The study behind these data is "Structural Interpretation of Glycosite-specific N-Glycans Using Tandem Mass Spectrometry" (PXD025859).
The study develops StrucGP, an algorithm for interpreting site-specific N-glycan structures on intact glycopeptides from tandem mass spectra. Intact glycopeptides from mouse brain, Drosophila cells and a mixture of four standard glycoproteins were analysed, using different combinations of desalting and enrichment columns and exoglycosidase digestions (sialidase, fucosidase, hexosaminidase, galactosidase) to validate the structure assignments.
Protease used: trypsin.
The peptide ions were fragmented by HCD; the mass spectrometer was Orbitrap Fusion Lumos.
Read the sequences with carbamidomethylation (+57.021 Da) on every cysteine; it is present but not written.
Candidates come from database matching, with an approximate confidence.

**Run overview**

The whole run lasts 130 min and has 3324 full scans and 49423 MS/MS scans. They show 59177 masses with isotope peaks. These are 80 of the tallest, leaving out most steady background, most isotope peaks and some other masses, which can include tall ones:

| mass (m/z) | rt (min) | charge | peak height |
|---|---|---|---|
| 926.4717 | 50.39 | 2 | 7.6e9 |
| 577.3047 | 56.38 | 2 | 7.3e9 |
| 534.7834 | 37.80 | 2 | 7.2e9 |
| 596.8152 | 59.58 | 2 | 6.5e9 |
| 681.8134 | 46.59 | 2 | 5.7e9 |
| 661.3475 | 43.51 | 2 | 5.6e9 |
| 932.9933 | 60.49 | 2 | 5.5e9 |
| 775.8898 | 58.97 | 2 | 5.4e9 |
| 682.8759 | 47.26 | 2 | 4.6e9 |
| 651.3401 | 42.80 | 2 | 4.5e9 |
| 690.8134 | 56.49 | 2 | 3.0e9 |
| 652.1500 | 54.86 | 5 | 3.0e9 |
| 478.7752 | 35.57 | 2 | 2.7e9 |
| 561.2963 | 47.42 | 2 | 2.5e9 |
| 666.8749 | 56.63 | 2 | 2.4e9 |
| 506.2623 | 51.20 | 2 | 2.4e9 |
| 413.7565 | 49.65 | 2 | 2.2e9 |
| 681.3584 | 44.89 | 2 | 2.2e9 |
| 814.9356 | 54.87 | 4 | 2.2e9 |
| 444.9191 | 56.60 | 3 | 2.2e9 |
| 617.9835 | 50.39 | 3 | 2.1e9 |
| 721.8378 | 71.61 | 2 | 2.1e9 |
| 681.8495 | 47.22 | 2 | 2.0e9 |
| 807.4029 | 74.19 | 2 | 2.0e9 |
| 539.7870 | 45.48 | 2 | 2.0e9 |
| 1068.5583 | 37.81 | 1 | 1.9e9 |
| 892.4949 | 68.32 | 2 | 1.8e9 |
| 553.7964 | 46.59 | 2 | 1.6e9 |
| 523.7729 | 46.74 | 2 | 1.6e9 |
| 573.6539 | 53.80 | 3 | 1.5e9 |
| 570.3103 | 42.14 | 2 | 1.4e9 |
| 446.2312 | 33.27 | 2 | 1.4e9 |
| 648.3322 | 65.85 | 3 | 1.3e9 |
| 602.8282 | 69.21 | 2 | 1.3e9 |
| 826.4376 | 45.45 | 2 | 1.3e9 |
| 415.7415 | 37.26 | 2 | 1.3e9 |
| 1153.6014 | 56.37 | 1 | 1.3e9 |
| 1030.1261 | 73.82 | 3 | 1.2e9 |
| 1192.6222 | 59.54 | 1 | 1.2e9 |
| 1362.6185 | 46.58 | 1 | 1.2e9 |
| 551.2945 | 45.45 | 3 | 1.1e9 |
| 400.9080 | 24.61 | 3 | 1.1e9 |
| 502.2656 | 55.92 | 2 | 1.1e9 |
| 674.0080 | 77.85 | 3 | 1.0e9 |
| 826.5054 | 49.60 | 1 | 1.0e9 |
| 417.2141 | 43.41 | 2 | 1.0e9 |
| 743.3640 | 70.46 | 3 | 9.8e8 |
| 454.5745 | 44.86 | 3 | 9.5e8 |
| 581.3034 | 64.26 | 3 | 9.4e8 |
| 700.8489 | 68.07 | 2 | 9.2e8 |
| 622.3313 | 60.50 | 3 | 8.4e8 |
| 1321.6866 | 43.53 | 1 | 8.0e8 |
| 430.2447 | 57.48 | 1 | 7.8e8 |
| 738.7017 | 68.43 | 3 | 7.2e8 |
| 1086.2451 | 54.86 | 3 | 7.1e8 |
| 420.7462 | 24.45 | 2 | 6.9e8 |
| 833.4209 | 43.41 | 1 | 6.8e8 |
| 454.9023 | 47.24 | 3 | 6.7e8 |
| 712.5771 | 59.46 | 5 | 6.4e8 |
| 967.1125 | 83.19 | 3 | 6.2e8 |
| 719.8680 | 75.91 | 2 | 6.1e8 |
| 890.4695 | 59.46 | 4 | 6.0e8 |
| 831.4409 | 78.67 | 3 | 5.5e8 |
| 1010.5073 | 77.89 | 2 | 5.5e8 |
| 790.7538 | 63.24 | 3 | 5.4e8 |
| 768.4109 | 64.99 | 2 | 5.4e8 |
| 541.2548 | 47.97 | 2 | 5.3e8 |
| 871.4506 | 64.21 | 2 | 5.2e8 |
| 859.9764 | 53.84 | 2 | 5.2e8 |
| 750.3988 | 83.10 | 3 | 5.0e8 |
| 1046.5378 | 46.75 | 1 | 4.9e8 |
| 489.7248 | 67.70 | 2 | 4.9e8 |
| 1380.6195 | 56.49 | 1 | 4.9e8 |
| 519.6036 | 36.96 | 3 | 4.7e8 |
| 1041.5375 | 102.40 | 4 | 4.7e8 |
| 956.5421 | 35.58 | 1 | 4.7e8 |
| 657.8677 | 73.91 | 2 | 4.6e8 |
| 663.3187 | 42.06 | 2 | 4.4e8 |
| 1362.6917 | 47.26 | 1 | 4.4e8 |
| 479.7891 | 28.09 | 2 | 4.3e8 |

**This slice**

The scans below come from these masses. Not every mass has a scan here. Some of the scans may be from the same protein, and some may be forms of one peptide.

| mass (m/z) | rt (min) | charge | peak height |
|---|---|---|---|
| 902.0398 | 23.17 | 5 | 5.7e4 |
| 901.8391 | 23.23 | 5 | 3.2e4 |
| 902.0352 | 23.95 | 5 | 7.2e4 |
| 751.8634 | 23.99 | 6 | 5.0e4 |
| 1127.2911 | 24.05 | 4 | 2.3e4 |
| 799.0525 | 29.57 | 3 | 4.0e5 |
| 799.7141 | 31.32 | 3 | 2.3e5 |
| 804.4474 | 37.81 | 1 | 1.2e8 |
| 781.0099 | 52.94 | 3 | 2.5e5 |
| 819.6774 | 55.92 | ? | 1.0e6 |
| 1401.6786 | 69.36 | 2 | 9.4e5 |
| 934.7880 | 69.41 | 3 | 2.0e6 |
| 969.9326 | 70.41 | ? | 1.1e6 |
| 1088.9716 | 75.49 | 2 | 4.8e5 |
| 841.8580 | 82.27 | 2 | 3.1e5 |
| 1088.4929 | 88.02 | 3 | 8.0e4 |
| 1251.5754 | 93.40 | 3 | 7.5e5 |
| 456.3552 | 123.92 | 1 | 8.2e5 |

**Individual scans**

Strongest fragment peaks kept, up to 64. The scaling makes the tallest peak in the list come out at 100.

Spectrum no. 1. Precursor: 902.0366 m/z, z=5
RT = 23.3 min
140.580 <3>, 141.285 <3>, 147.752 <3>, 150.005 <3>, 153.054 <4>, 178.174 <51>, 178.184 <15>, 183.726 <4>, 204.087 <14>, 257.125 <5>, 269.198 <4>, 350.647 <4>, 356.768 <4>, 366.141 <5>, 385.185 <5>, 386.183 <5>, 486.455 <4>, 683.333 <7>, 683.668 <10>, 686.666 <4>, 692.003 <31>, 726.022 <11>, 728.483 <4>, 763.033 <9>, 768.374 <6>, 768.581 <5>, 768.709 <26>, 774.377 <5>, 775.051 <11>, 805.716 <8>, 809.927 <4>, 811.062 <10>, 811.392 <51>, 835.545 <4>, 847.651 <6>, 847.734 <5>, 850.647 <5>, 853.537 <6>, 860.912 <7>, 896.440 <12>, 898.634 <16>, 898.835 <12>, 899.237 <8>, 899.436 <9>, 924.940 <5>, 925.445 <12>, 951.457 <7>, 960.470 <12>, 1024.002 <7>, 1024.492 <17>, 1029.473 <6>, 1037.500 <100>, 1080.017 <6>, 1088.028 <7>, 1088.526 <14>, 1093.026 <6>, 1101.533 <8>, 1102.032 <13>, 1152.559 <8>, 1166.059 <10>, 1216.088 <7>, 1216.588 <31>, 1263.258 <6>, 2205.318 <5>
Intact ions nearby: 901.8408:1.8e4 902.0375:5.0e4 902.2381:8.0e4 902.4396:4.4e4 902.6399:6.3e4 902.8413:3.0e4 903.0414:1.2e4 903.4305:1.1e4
Suggested sequence: HHLLQ[Deamidated]QQQQQQHQQQQQQQPQQQQQQHQQQQQQQR isolated at M+1 (0.85)
Peak identities: {"y16²⁺": 1037.500, "b19³⁺": 811.392, "b19²⁺": 1216.588, "y16³⁺": 692.003, "b18³⁺": 768.709, "b16²⁺": 1024.492, "b17²⁺": 1088.526, "y17²⁺ M+1": 1102.032, "b15²⁺": 960.470, "b14²⁺": 896.440, "y14²⁺ M+1": 925.445, "b17³⁺": 726.022, "b16³⁺ M+1": 683.668, "b18²⁺": 1152.559, "y17²⁺": 1101.533, "b15-H2O²⁺": 951.457, "b16³⁺": 683.333, "y13²⁺": 860.912, "b17-NH3²⁺": 1080.017, "y17-NH3²⁺": 1093.026, "b12²⁺": 768.374, "y14²⁺": 924.940, "internal QQ": 257.125, "internal QQQ": 385.185}

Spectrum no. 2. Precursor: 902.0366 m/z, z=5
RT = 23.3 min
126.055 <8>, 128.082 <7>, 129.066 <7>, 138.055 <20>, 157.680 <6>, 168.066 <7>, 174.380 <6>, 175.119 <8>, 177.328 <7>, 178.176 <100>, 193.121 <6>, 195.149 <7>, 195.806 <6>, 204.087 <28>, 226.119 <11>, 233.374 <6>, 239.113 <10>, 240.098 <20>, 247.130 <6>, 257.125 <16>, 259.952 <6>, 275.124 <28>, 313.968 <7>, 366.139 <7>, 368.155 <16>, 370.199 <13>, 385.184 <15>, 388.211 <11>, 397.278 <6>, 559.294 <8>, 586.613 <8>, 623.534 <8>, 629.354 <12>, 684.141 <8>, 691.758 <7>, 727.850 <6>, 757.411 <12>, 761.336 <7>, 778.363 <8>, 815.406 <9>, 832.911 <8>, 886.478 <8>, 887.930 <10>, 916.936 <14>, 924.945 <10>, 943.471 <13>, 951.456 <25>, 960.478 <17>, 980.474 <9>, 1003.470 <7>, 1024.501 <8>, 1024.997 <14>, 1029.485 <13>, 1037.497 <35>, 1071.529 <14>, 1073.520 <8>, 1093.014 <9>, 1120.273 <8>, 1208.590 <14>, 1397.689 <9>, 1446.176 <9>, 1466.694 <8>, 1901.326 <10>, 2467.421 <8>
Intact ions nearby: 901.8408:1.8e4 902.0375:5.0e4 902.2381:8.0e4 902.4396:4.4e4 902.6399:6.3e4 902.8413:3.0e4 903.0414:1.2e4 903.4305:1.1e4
Suggested sequence: HHLLQQQQQQQHQ[Deamidated]QQQQQQPQQQQQQHQQQQQQQR isolated at M+1 (0.45); alternatively HHLLQQQQQQQHQQQQ[Deamidated]QQQPQQQQQQHQQQQQQQR isolated at M+1 (0.10)
Peak identities (top candidate): {"y16²⁺": 1037.497, "b2": 275.124, "b15-H2O²⁺": 951.456, "b15²⁺": 960.478, "internal QQQ": 385.184, "y8": 1071.529, "y9": 1208.590, "b16²⁺ M+1": 1024.997, "b3-H2O": 370.199, "y7": 943.471, "b6": 757.411, "b5": 629.354, "b3": 388.211, "y14²⁺": 924.945, "b14-NH3²⁺": 887.930, "y15-NH3²⁺": 980.474, "b11": 1397.689, "y6": 815.406, "y17-NH3²⁺": 1093.014, "b16²⁺": 1024.501, "y4": 559.294, "y1": 175.119, "a2": 247.130}

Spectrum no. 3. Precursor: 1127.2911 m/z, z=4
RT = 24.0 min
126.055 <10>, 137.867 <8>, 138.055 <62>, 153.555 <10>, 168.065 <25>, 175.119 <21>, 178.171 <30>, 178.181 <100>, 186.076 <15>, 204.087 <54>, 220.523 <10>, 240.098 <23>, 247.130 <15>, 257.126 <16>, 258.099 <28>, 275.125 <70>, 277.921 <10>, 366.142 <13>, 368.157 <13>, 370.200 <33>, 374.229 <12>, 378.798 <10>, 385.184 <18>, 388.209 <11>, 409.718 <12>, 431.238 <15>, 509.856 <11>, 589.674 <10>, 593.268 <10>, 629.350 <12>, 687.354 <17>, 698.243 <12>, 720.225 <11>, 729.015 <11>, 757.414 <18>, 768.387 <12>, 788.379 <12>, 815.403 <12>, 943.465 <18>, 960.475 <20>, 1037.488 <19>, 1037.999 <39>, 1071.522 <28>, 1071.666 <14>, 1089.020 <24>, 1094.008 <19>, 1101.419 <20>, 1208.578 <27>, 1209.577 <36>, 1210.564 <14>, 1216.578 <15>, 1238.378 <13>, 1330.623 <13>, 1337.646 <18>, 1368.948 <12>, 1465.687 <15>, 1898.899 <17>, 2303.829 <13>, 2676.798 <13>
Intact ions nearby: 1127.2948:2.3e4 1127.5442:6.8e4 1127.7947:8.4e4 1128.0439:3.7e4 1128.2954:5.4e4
Suggested sequence: HHLLQQQQQQ[Deamidated]QHQQQQQQQPQQQQQQ[Deamidated]HQQQQQQQR (0.15); alternatively HHLLQQQQQ[Deamidated]QQHQQQQQQQPQQQQQQ[Deamidated]HQQQQQQQR (0.15); alternatively HHLLQQQQ[Deamidated]QQQHQQQQQQQPQQQQQQ[Deamidated]HQQQQQQQR (0.10); alternatively HHLLQQQQQQQ[Deamidated]HQQQQQQQPQQQQQQ[Deamidated]HQQQQQQQR (0.10)
These differ only in where the modification sits.
Peak identities (top candidate): {"b2": 275.125, "y16²⁺": 1037.999, "y9 M+1": 1209.577, "b3-H2O": 370.200, "y8": 1071.522, "y9": 1208.578, "y1": 175.119, "b15²⁺": 960.475, "b6": 757.414, "internal QQQ": 385.184, "y10": 1337.646, "y7": 943.465, "y5": 687.354, "b19²⁺": 1216.578, "a2": 247.130, "y3": 431.238, "y11": 1465.687, "b12²⁺": 768.387, "b5": 629.350, "y6": 815.403, "b3": 388.209}

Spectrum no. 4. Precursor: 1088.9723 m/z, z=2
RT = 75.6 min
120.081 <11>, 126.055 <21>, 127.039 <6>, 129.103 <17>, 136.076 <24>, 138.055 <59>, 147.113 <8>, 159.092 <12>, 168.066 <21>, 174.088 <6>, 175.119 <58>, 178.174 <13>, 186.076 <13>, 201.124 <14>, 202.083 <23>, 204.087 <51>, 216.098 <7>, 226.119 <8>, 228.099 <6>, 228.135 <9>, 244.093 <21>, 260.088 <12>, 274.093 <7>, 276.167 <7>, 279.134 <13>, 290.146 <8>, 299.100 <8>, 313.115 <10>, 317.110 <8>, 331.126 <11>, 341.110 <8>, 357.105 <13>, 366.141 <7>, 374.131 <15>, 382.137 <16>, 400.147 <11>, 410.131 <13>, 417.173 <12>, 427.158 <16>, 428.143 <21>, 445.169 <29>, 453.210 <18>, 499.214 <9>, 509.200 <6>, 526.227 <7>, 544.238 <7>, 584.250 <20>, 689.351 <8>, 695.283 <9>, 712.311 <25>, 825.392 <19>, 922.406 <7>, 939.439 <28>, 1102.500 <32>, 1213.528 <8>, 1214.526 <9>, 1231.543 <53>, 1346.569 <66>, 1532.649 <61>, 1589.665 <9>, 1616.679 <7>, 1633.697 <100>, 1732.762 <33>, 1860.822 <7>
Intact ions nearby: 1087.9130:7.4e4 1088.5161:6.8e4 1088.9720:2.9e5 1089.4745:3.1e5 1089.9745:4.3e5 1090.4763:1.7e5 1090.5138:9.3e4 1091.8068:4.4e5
Suggested sequence: NSDGAVTWDEYNIQMYDR (0.99)
Peak identities: {"y12": 1633.697, "y10": 1346.569, "y11": 1532.649, "y1": 175.119, "y9": 1231.543, "y13": 1732.762, "y8": 1102.500, "b5": 445.169, "y7": 939.439, "y5": 712.311, "Imm-Y": 136.076, "b2": 202.083, "b5-NH3": 428.143, "internal DGA": 244.093, "y4": 584.250, "y6": 825.392, "y3": 453.210, "b5-H2O": 427.158, "b4": 374.131, "internal VT": 201.124, "b4-NH3": 357.105, "a5": 417.173, "Imm-W": 159.092, "internal SDG": 260.088, "internal SDGA": 331.126, "y5-NH3": 695.283, "internal NI": 228.135, "y9-NH3": 1214.526, "y9-H2O": 1213.528, "y2": 290.146, "b3-H2O": 299.100, "b3": 317.110, "y7-NH3": 922.406, "y12-NH3": 1616.679, "b6-H2O": 526.227, "y15": 1860.822, "b6": 544.238, "a2": 174.088}

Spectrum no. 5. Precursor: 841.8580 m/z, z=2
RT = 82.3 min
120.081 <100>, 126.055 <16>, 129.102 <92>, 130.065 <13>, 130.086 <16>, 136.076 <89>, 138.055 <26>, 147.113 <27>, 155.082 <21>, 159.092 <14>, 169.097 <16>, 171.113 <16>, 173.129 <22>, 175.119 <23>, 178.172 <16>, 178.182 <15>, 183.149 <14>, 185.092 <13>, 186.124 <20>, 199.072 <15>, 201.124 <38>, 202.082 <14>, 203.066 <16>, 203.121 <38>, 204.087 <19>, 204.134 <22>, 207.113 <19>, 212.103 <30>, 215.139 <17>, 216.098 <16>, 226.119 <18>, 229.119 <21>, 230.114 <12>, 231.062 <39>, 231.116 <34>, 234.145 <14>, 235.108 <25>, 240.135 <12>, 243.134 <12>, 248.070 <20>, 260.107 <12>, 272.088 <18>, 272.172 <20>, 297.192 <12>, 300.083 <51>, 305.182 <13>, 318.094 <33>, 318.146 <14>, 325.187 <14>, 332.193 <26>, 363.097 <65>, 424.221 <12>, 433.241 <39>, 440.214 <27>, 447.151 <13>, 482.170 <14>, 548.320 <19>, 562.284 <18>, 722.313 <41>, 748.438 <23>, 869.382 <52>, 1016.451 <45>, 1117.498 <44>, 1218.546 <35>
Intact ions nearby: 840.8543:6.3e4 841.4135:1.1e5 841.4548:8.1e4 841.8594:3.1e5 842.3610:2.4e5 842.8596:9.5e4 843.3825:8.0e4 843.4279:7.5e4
Suggested sequence: DDSFTTFFCETGAGK (0.99)
Peak identities: {"Imm-F": 120.081, "y1-H2O": 129.102, "y8": 869.382, "b3-H2O": 300.083, "y9": 1016.451, "y10": 1117.498, "y7": 722.313, "y5": 433.241, "b2": 231.062, "y11": 1218.546, "b3": 318.094, "internal TGA-H2O": 212.103, "y1": 147.113, "y4": 332.193, "y2": 204.134, "y2-H2O": 186.124, "y6": 562.284, "y1-NH3": 130.086, "a2": 203.066, "b4-H2O": 447.151, "internal TGA": 230.114}

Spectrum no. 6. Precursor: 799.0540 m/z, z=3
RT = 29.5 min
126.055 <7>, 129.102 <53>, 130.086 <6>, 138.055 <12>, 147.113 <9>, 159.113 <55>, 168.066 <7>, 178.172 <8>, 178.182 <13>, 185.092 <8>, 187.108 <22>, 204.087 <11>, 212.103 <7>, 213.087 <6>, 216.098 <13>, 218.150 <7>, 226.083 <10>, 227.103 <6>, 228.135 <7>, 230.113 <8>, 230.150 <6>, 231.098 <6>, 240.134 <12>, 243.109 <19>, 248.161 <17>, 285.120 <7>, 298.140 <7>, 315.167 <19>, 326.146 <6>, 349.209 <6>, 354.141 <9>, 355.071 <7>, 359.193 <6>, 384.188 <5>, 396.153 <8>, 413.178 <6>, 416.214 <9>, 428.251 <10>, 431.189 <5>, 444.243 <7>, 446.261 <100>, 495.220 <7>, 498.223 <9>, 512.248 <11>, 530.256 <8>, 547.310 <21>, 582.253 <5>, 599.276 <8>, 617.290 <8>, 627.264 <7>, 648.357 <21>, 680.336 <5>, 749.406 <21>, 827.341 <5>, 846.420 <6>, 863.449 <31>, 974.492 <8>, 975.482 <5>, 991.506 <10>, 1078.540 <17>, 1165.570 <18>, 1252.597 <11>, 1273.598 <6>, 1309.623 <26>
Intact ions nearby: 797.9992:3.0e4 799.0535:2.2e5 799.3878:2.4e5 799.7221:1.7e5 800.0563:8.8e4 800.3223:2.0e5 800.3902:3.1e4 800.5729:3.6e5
Suggested sequence: SVQTNSVQNQGSSSQNTTTPTTK (0.99)
Peak identities: {"y4": 446.261, "a2": 159.113, "y1-H2O": 129.102, "y8": 863.449, "y13": 1309.623, "b2": 187.108, "y7": 749.406, "y5": 547.310, "y6": 648.357, "internal QN": 243.109, "b3": 315.167, "y11": 1165.570, "y10": 1078.540, "y2": 248.161, "internal TN": 216.098, "y12": 1252.597, "b5-H2O": 512.248, "y4-H2O": 428.251, "y9": 991.506, "b4": 416.214, "y1": 147.113, "b6": 617.290, "b6-H2O": 599.276, "internal QT": 230.113, "b5": 530.256, "internal VQ": 228.135, "b3-NH3": 298.140, "internal QT-H2O": 212.103, "y3": 349.209, "y8-NH3": 846.420, "y2-H2O": 230.150, "y1-NH3": 130.086, "internal QTNS": 431.189}

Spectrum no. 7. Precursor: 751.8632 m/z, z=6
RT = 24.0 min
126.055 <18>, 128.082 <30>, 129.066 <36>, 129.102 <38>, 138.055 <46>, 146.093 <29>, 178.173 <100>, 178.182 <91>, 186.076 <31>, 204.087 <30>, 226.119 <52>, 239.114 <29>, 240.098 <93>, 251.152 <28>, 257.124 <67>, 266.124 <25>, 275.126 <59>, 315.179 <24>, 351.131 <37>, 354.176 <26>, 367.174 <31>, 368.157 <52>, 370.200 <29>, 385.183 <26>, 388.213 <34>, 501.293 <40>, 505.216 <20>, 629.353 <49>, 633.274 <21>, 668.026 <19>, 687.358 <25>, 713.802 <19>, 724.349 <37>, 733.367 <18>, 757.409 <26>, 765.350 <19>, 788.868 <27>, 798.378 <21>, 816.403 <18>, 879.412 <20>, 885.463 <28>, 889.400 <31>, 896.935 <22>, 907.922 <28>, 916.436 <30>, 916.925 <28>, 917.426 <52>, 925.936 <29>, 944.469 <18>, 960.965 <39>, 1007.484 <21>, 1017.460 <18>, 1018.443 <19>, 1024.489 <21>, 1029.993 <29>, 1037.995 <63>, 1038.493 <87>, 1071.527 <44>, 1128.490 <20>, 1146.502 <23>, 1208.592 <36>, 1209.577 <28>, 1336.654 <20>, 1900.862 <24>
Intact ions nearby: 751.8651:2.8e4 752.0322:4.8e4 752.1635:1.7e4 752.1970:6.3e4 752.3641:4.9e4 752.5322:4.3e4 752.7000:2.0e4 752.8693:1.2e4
Suggested sequence: HHLLQQQQQ[Deamidated]QQHQQQQQQQPQQQ[Deamidated]QQQHQQQQQQQR (0.05); alternatively HHLLQQQQQ[Deamidated]QQHQQQQQQQPQ[Deamidated]QQQQQHQQQQQQQR (0.05); alternatively HHLLQQQQQ[Deamidated]QQHQQQQQQQPQQ[Deamidated]QQQQHQQQQQQQR (0.05); alternatively HHLLQQQQQ[Deamidated]QQHQQQQQQQPQQQQ[Deamidated]QQHQQQQQQQR (0.05)
These differ only in where the modification sits.
Peak identities (top candidate): {"y16²⁺ M+1": 1038.493, "y16²⁺": 1037.995, "b2": 275.126, "y14-NH3²⁺ M+1": 917.426, "b5": 629.353, "y8": 1071.527, "b4": 501.293, "y11-NH3²⁺": 724.349, "y9": 1208.592, "b3": 388.213, "b3-H2O": 370.200, "b4²⁺": 251.152, "y14-NH3²⁺": 916.925, "b7": 885.463, "internal QQQ": 385.183, "internal QQP": 354.176, "b6": 757.409, "y5": 687.358, "b5²⁺": 315.179, "y6-NH3": 798.378, "b16²⁺": 1024.489, "y10": 1336.654}

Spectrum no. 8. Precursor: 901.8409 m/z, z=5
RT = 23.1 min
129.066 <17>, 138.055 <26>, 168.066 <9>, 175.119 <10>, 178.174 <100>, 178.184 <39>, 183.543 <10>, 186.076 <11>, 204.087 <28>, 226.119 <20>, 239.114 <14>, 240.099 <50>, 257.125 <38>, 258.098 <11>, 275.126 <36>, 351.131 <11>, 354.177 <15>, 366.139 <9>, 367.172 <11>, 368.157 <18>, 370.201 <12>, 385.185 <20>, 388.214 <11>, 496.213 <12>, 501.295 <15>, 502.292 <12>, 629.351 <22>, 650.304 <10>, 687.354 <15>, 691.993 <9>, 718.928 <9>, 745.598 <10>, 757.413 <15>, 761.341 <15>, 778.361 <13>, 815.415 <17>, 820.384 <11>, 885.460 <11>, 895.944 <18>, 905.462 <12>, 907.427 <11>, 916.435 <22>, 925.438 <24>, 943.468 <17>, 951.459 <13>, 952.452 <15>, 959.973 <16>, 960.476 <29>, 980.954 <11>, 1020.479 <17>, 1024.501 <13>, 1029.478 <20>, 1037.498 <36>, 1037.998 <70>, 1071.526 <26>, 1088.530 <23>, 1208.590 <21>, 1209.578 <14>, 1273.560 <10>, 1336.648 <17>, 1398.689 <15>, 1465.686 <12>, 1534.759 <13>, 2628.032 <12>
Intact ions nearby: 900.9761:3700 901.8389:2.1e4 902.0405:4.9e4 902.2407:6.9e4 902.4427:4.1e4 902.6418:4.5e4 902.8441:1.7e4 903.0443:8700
Suggested sequence: HHLLQQQQQQQHQQQQ[Deamidated]QQQPQQQQQQHQQQQQQQR (0.30); alternatively HHLLQQQQQQQHQQQQQQQPQQQQQ[Deamidated]QHQQQQQQQR (0.20); alternatively HHLLQQQQQQQHQQQQQQQPQQQQQQHQQQQQQQR isolated at M+1 (0.10); alternatively HHLLQQQQQQQHQQQ[Deamidated]QQQQPQQQQQQHQQQQQQQR (0.10)
Peak identities (top candidate): {"y16²⁺ M+1": 1037.998, "y16²⁺": 1037.498, "b2": 275.126, "b15²⁺ M+1": 960.476, "y8": 1071.526, "b17²⁺": 1088.530, "b5": 629.351, "y14-NH3²⁺": 916.435, "y9": 1208.590, "internal QQQ": 385.185, "b14²⁺": 895.944, "y10": 1336.648, "y7": 943.468, "y6": 815.415, "b15²⁺": 959.973, "y5": 687.354, "b6": 757.413, "b4": 501.295, "internal QQP": 354.177, "b15-NH3²⁺": 951.459, "b16²⁺": 1024.501, "b12": 1534.759, "b3-H2O": 370.201, "b7": 885.460, "b3": 388.214, "y1": 175.119, "y16³⁺": 691.993}

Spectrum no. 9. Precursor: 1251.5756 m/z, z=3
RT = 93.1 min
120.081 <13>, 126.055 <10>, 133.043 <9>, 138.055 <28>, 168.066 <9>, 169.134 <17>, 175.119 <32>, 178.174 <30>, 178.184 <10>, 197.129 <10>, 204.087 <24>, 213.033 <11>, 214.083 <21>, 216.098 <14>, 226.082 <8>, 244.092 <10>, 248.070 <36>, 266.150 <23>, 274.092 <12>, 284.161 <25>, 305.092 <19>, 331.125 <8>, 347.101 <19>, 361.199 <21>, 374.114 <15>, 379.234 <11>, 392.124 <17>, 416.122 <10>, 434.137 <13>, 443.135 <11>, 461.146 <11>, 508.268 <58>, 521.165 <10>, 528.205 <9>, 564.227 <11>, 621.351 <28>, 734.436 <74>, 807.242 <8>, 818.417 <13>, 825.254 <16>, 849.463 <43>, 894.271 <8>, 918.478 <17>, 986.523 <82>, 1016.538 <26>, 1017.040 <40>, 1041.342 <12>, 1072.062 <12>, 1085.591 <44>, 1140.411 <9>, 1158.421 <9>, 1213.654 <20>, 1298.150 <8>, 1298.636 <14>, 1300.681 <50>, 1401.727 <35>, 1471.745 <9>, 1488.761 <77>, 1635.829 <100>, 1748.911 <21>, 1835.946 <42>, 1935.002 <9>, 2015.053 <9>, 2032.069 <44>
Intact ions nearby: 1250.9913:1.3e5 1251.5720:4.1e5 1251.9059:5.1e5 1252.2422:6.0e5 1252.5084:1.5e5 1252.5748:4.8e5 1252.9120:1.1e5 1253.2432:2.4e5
Suggested sequence: SCGSSCADSFVSSSSSQPVSIFSTSQVHDLIFWR (0.95); alternatively SCGSSCADSFVSSSSSQPVSLFSTSQVHDLIFWR (0.05)
The sequence fits with Ile and with Leu.
Peak identities (top candidate): {"y13": 1635.829, "y7": 986.523, "y12": 1488.761, "y5": 734.436, "y3": 508.268, "y10": 1300.681, "y17": 2032.069, "y8": 1085.591, "y6": 849.463, "y15": 1835.946, "y17²⁺ M+1": 1017.040, "b2": 248.070, "y11": 1401.727, "y1": 175.119, "y4": 621.351, "y17²⁺": 1016.538, "internal PVS": 284.161, "internal PVS-H2O": 266.150, "y14": 1748.911, "y2": 361.199, "y9": 1213.654, "internal CAD": 347.101, "b3": 305.092, "b4": 392.124, "internal PV-CO": 169.134, "y15²⁺": 918.478, "b8": 825.254, "b4-H2O": 374.114, "internal SQ": 216.098, "y13²⁺": 818.417, "internal SCAD": 434.137, "Imm-F": 120.081, "b10-H2O": 1041.342, "y18-NH3²⁺": 1072.062, "b5-H2O": 461.146, "internal PV": 197.129, "Imm-C(cam)": 133.043, "b11": 1158.421, "b11-H2O": 1140.411, "y16": 1935.002, "y12-NH3": 1471.745, "y17-NH3": 2015.053, "b8-H2O": 807.242, "b9-H2O": 894.271, "y23²⁺": 1298.150}

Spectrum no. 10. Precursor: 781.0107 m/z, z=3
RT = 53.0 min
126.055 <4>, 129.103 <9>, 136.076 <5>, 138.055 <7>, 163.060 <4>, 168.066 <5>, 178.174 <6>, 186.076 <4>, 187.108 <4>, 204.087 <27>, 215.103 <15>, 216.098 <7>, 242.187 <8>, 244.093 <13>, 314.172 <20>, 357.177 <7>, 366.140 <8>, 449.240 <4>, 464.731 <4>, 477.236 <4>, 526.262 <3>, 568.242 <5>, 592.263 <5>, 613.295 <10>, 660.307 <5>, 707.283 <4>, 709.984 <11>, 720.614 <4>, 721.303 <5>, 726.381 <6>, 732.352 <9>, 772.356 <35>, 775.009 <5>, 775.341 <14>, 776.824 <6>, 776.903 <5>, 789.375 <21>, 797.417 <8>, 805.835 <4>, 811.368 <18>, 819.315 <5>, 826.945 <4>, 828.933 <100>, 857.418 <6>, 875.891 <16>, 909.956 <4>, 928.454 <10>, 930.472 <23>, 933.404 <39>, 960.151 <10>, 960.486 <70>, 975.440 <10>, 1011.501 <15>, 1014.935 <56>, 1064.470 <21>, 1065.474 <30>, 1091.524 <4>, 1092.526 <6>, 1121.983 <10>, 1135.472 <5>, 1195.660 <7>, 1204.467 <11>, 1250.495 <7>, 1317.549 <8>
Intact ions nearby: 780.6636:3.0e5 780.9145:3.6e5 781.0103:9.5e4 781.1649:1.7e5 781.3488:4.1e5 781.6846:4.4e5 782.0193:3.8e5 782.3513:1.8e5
Suggested sequence: EHTFTIQAYDCGEGPDGTNTK (0.90)
Peak identities: {"y8-NH3": 772.356, "y8": 789.375, "y10": 975.440, "b8": 928.454, "y1-H2O": 129.103, "y7": 732.352, "y12": 1250.495, "b13²⁺": 776.824, "b7": 857.418, "y11": 1135.472, "Imm-Y": 136.076, "y11²⁺": 568.242, "precursor-H2O³⁺": 775.009, "b8²⁺": 464.731, "y13²⁺": 707.283, "b9": 1091.524}
Probably co-isolated: VDVYDEGSYTCSVQTQHEPK [z=3] - b2 215.103, b3 314.172, b4 477.236, b5 592.263, b6 721.303

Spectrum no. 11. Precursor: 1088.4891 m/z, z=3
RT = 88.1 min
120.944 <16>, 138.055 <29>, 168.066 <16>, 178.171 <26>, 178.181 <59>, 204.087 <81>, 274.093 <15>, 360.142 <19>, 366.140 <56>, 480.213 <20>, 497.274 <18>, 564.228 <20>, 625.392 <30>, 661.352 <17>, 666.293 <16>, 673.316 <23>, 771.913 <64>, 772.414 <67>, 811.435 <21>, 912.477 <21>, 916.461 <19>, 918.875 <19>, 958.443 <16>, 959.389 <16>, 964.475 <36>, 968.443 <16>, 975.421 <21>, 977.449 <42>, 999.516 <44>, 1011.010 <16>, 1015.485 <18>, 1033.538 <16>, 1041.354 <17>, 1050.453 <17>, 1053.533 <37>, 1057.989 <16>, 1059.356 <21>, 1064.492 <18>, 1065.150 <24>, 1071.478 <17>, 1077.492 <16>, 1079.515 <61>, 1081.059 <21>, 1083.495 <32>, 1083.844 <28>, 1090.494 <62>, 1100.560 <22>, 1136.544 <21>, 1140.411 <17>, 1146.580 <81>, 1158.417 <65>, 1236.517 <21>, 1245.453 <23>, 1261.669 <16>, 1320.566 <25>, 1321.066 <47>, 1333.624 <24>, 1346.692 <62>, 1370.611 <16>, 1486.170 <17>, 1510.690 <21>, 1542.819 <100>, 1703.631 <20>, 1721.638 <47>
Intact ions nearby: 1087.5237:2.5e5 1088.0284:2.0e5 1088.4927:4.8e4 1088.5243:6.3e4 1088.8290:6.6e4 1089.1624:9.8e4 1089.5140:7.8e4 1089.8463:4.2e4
Suggested sequence: SCGSSCADSFVSSSSSQPVSLFSTSQVHDLI (0.45); alternatively SCGSSCADSFVSSSSSQPVSIFSTSQVHDLI (0.45)
The sequence fits with Ile and with Leu.
Peak identities (top candidate): {"y14": 1542.819, "y10": 1146.580, "y14²⁺ M+1": 772.414, "b11": 1158.417, "y14²⁺": 771.913, "y12": 1346.692, "b17": 1721.638, "y9": 999.516, "y20²⁺": 1053.533, "b12": 1245.453, "y7": 811.435, "b10": 1059.356, "y8": 912.477, "b17-H2O": 1703.631, "y4": 497.274, "b11-H2O": 1140.411, "b10-H2O": 1041.354}

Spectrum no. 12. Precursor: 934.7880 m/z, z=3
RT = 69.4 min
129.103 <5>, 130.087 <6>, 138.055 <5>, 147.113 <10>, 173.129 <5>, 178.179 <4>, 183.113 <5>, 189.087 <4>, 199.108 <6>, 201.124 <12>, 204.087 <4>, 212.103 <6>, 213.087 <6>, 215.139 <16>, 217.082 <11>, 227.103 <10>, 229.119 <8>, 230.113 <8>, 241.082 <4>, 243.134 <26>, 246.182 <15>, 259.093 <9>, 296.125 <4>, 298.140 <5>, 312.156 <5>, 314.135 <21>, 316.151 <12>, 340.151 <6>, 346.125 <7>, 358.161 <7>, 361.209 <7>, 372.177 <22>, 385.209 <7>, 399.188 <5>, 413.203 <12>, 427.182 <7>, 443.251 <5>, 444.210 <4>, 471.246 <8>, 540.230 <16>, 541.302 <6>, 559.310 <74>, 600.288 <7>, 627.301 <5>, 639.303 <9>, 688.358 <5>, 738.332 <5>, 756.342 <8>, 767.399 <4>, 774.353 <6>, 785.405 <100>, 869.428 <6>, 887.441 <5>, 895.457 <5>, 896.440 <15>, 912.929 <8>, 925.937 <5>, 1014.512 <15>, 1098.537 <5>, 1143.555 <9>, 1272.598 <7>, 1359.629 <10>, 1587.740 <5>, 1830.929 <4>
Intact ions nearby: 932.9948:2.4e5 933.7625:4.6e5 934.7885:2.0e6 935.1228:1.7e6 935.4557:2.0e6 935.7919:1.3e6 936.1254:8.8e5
Suggested sequence: LEEVESSLQTVDLSEETQPEPTDVK (0.99)
Peak identities: {"y7": 785.405, "y5": 559.310, "b2": 243.134, "b3": 372.177, "internal PTD": 314.135, "a2": 215.139, "internal PEPTD": 540.230, "y9": 1014.512, "y2": 246.182, "y8-NH3": 896.440, "internal PTDV": 413.203, "internal SL": 201.124, "internal VES": 316.151, "internal ES": 217.082, "y12": 1359.629, "internal PE": 227.103, "y1": 147.113, "internal EE": 259.093, "internal PEPTDV": 639.303, "y10": 1143.555, "b4": 471.246, "internal QT": 230.113, "b7-H2O": 756.342, "internal EV": 229.119, "internal SEE": 346.125, "b5": 600.288, "internal EEV": 358.161, "y3": 361.209, "y11": 1272.598, "internal PT": 199.108, "internal QT-H2O": 212.103, "y5-H2O": 541.302, "b8-H2O": 869.428, "b7": 774.353, "internal EEV-H2O": 340.151, "y1-NH3": 130.087, "internal SL-H2O": 183.113, "b10-H2O": 1098.537, "y8-H2O": 895.457, "y14": 1587.740, "y1-H2O": 129.103, "b8": 887.441, "internal SL-CO": 173.129, "internal VES-H2O": 298.140, "a4": 443.251, "y6": 688.358, "internal EE-H2O": 241.082, "internal PTD-H2O": 296.125, "internal QTVD": 444.210, "internal ES-CO": 189.087, "y7-H2O": 767.399}

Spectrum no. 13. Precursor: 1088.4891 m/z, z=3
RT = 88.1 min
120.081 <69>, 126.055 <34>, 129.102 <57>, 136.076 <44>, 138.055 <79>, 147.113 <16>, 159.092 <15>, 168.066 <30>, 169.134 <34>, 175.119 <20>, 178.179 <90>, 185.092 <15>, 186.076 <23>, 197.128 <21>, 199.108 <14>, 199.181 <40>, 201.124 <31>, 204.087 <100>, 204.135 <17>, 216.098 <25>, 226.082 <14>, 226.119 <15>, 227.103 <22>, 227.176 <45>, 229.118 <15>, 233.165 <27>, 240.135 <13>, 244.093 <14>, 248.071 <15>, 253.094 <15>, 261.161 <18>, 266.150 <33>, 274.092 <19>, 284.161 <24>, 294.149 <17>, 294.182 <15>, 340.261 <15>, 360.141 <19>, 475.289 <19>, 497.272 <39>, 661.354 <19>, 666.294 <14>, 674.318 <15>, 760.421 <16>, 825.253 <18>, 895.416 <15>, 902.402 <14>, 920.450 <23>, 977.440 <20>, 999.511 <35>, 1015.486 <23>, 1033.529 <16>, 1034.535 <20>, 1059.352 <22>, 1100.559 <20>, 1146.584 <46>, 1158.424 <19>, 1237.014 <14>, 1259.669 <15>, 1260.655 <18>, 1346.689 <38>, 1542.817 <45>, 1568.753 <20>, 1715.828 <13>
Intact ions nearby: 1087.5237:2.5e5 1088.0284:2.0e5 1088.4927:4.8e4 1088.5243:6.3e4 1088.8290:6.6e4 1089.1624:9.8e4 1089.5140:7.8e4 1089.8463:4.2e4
Suggested sequence: SCGSSCADSFVSSSSSQPVSLFSTSQVHDLI (0.45); alternatively SCGSSCADSFVSSSSSQPVSIFSTSQVHDLI (0.45)
The sequence fits with Ile and with Leu.
Peak identities (top candidate): {"Imm-F": 120.081, "y10": 1146.584, "y2-H2O": 227.176, "y14": 1542.817, "y4": 497.272, "y12": 1346.689, "y9": 999.511, "internal PVS-H2O": 266.150, "internal PVS": 284.161, "b10": 1059.352, "b11": 1158.424, "b8": 825.253, "b2": 248.071, "y11": 1259.669, "y4-H2O²⁺": 240.135}

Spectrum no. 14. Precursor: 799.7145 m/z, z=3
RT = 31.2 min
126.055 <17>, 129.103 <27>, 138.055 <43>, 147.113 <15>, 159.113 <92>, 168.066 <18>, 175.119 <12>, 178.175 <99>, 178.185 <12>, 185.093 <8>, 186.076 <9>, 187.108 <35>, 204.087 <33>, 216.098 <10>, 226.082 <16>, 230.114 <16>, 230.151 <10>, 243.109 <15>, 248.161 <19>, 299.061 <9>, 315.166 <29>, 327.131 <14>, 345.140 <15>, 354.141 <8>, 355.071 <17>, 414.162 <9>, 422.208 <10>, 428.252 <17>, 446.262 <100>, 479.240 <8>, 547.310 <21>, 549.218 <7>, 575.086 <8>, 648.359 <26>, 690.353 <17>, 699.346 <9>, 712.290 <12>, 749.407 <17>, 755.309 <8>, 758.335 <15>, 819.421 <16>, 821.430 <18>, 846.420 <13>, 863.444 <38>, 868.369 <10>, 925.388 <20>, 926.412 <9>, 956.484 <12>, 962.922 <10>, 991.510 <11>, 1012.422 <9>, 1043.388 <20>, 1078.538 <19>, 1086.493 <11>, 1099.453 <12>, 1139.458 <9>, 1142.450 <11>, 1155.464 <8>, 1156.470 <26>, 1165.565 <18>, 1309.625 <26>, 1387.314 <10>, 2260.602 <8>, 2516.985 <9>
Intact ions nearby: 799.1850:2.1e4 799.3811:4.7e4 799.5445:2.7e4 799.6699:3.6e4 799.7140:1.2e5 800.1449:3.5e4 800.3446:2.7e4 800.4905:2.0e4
Suggested sequence: SVQTN[Deamidated]SVQNQGSSSQNTTTPTTK isolated at M+1 (0.70); alternatively SVQTNSVQ[Deamidated]NQGSSSQNTTTPTTK isolated at M+1 (0.15)
Peak identities (top candidate): {"y4": 446.262, "a2": 159.113, "y8": 863.444, "b2": 187.108, "b3": 315.166, "y1-H2O": 129.103, "y13": 1309.625, "y6": 648.359, "y5": 547.310, "y10": 1078.538, "y2": 248.161, "y11": 1165.565, "y4-H2O": 428.252, "y7": 749.407, "internal QT": 230.114, "internal QN": 243.109, "y1": 147.113, "internal QTN[Deamidated]": 345.140, "internal QTN[Deamidated]-H2O": 327.131, "y8-NH3": 846.420, "y9": 991.510, "y2-H2O": 230.151, "internal SQ": 216.098}

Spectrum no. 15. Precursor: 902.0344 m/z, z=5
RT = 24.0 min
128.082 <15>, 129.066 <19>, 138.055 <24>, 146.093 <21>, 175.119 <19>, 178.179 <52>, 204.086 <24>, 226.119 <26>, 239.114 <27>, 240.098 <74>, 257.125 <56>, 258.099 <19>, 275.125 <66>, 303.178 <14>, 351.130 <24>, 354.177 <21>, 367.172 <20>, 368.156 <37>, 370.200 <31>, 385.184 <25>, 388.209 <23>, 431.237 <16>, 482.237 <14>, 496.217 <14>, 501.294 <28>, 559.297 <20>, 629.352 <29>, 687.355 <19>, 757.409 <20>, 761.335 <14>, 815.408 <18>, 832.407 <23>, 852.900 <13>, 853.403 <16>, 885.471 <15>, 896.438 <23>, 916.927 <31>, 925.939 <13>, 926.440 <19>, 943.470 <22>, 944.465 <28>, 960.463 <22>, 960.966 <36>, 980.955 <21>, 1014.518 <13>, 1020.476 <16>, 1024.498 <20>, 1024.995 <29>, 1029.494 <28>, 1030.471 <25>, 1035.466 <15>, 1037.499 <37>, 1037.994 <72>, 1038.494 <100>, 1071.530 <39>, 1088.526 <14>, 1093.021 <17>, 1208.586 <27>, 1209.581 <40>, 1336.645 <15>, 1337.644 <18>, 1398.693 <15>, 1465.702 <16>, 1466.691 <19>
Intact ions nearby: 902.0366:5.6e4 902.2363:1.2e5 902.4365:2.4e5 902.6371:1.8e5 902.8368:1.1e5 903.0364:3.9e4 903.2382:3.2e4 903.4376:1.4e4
Suggested sequence: HHLLQQQQ[Deamidated]QQQHQQQQQQQPQQQQQ[Deamidated]QHQQQQQQQR (0.30); alternatively HHLLQQQQ[Deamidated]QQQHQQQQQQQPQQQQQQHQQQQQQQR isolated at M+1 (0.15); alternatively HHLLQQQQ[Deamidated]QQQHQQQQQQQPQQQQQQ[Deamidated]HQQQQQQQR (0.10); alternatively HHLLQQQQ[Deamidated]QQQHQQQQQQQPQQQ[Deamidated]QQQHQQQQQQQR (0.05)
Peak identities (top candidate): {"y16²⁺ M+1": 1038.494, "y16²⁺": 1037.994, "b2": 275.125, "internal QQ": 257.125, "y9 M+1": 1209.581, "y8": 1071.530, "b15²⁺ M+1": 960.966, "y14-NH3²⁺": 916.927, "b3-H2O": 370.200, "b5": 629.352, "b16²⁺ M+1": 1024.995, "b4": 501.294, "y9": 1208.586, "internal QP": 226.119, "internal QQQ": 385.184, "b13²⁺": 832.407, "b14²⁺": 896.438, "b3": 388.209, "b15²⁺": 960.463, "y7": 943.470, "internal QQP": 354.177, "y15-NH3²⁺": 980.955, "b16²⁺": 1024.498, "y4": 559.297, "b6": 757.409, "y1": 175.119, "y5": 687.355, "y7-NH3": 926.440, "y6": 815.408, "y10 M+1": 1337.644, "y13-NH3²⁺ M+1": 853.403, "y11": 1465.702, "y3": 431.237, "y10": 1336.645, "b7": 885.471, "b11": 1398.693, "y2": 303.178, "internal QQQP": 482.237, "b17²⁺": 1088.526, "b8": 1014.518, "y13-NH3²⁺": 852.900}

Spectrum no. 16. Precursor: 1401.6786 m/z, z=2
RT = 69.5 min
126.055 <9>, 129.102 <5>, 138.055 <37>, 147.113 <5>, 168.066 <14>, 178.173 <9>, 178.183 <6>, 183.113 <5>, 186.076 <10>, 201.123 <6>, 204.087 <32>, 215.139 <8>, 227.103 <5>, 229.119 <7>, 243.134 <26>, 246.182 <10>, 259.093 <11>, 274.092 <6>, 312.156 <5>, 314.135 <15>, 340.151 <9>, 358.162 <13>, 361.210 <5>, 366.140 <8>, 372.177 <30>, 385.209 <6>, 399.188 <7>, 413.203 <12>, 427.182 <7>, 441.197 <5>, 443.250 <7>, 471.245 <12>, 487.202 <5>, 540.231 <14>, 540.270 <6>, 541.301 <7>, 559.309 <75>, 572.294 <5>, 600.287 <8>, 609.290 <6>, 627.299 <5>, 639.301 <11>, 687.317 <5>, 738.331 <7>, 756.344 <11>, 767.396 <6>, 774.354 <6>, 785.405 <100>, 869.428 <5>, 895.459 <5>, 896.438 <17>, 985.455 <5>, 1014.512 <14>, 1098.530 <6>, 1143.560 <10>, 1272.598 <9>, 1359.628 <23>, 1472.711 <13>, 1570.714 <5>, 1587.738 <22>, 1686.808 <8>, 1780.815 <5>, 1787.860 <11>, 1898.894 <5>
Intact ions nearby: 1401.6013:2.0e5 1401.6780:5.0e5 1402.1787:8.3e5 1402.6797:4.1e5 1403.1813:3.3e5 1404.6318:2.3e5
Same neutral mass as scan 12, in a different charge state and at about the same time. Shared peaks include that scan's y3, y5, y7, y9, y10, y11, y12 and y14.
Suggested sequence: LEEVESSLQTVDLSEETQPEPTDVK (0.99)
Peak identities: {"y7": 785.405, "y5": 559.309, "b3": 372.177, "b2": 243.134, "y12": 1359.628, "y14": 1587.738, "y8-NH3": 896.438, "internal PTD": 314.135, "internal PEPTD": 540.231, "y9": 1014.512, "internal EEV": 358.162, "y13": 1472.711, "b4": 471.245, "internal PTDV": 413.203, "internal PEPTDV": 639.301, "internal EE": 259.093, "y16": 1787.860, "b7-H2O": 756.344, "y10": 1143.560, "y2": 246.182, "internal EEV-H2O": 340.151, "y11": 1272.598, "y15": 1686.808, "a2": 215.139, "b5": 600.287, "internal EV": 229.119, "y5-H2O": 541.301, "a4": 443.250, "y7-H2O": 767.396, "internal SL": 201.123, "b7": 774.354, "b10-H2O": 1098.530, "y3": 361.210, "y17-NH3": 1898.894, "b8-H2O": 869.428, "internal EEVE": 487.202, "a5": 572.294, "y1": 147.113, "internal PE": 227.103, "y8-H2O": 895.459, "internal SL-H2O": 183.113, "y14-NH3": 1570.714, "b6": 687.317, "y1-H2O": 129.102}

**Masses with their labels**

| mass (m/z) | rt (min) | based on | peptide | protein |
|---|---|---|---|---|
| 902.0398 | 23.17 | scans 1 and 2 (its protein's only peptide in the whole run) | HHLLQ[Deamidated]QQQQQQHQQQQQQQPQQQQQQHQQQQQQQR isolated at M+1 | Tbc1d5 (rests on one peptide) |
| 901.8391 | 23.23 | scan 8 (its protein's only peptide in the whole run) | HHLLQQQQQQQHQQQQ[Deamidated]QQQPQQQQQQHQQQQQQQR (only a guess) | Tbc1d5, if the peptide is right (rests on one peptide) |
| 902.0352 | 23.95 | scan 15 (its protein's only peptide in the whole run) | HHLLQQQQ[Deamidated]QQQHQQQQQQQPQQQQQ[Deamidated]QHQQQQQQQR (only a guess) | Tbc1d5, if the peptide is right (rests on one peptide) |
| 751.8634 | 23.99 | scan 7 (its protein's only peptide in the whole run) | HHLLQQQQQ[Deamidated]QQHQQQQQQQPQQQ[Deamidated]QQQHQQQQQQQR (only a guess) | Tbc1d5, if the peptide is right (rests on one peptide) |
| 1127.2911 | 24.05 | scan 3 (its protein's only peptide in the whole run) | HHLLQQQQQQ[Deamidated]QHQQQQQQQPQQQQQQ[Deamidated]HQQQQQQQR (only a guess) | Tbc1d5, if the peptide is right (rests on one peptide) |
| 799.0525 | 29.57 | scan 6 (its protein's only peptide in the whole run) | SVQTNSVQNQGSSSQNTTTPTTK | Inf2 (rests on one peptide) |
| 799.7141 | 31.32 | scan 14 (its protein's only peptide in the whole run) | SVQTN[Deamidated]SVQNQGSSSQNTTTPTTK isolated at M+1 (uncertain) | Inf2 (rests on one peptide) |
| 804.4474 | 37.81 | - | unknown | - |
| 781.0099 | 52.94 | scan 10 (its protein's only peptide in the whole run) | EHTFTIQAYDCGEGPDGTNTK | Clstn3 (rests on one peptide) |
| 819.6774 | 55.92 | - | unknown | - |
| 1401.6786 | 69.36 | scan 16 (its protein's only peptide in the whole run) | LEEVESSLQTVDLSEETQPEPTDVK | Bcas1 (rests on one peptide) |
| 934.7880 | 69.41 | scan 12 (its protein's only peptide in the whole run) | LEEVESSLQTVDLSEETQPEPTDVK | Bcas1 (rests on one peptide) |
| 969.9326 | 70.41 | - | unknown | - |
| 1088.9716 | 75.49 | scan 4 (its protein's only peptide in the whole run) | NSDGAVTWDEYNIQMYDR | Rcn2 (rests on one peptide) |
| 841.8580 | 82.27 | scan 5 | DDSFTTFFCETGAGK | Tuba4a (or a close relative) |
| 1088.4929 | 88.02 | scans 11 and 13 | SCGSSCADSFVSSSSSQPVSLFSTSQVHDLI (I or L uncertain) | Rtn3 (or a close relative) |
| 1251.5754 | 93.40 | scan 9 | SCGSSCADSFVSSSSSQPVSIFSTSQVHDLIFWR | Rtn3 (or a close relative) |
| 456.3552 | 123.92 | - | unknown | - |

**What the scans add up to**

- Scans 9, 11 and 13: 2 peptides of Isoform 4 of Reticulon-3 (Rtn3, Q9ES97-4). These scans cover residues 42-75 of its 256 residues. Each could also come from a close relative.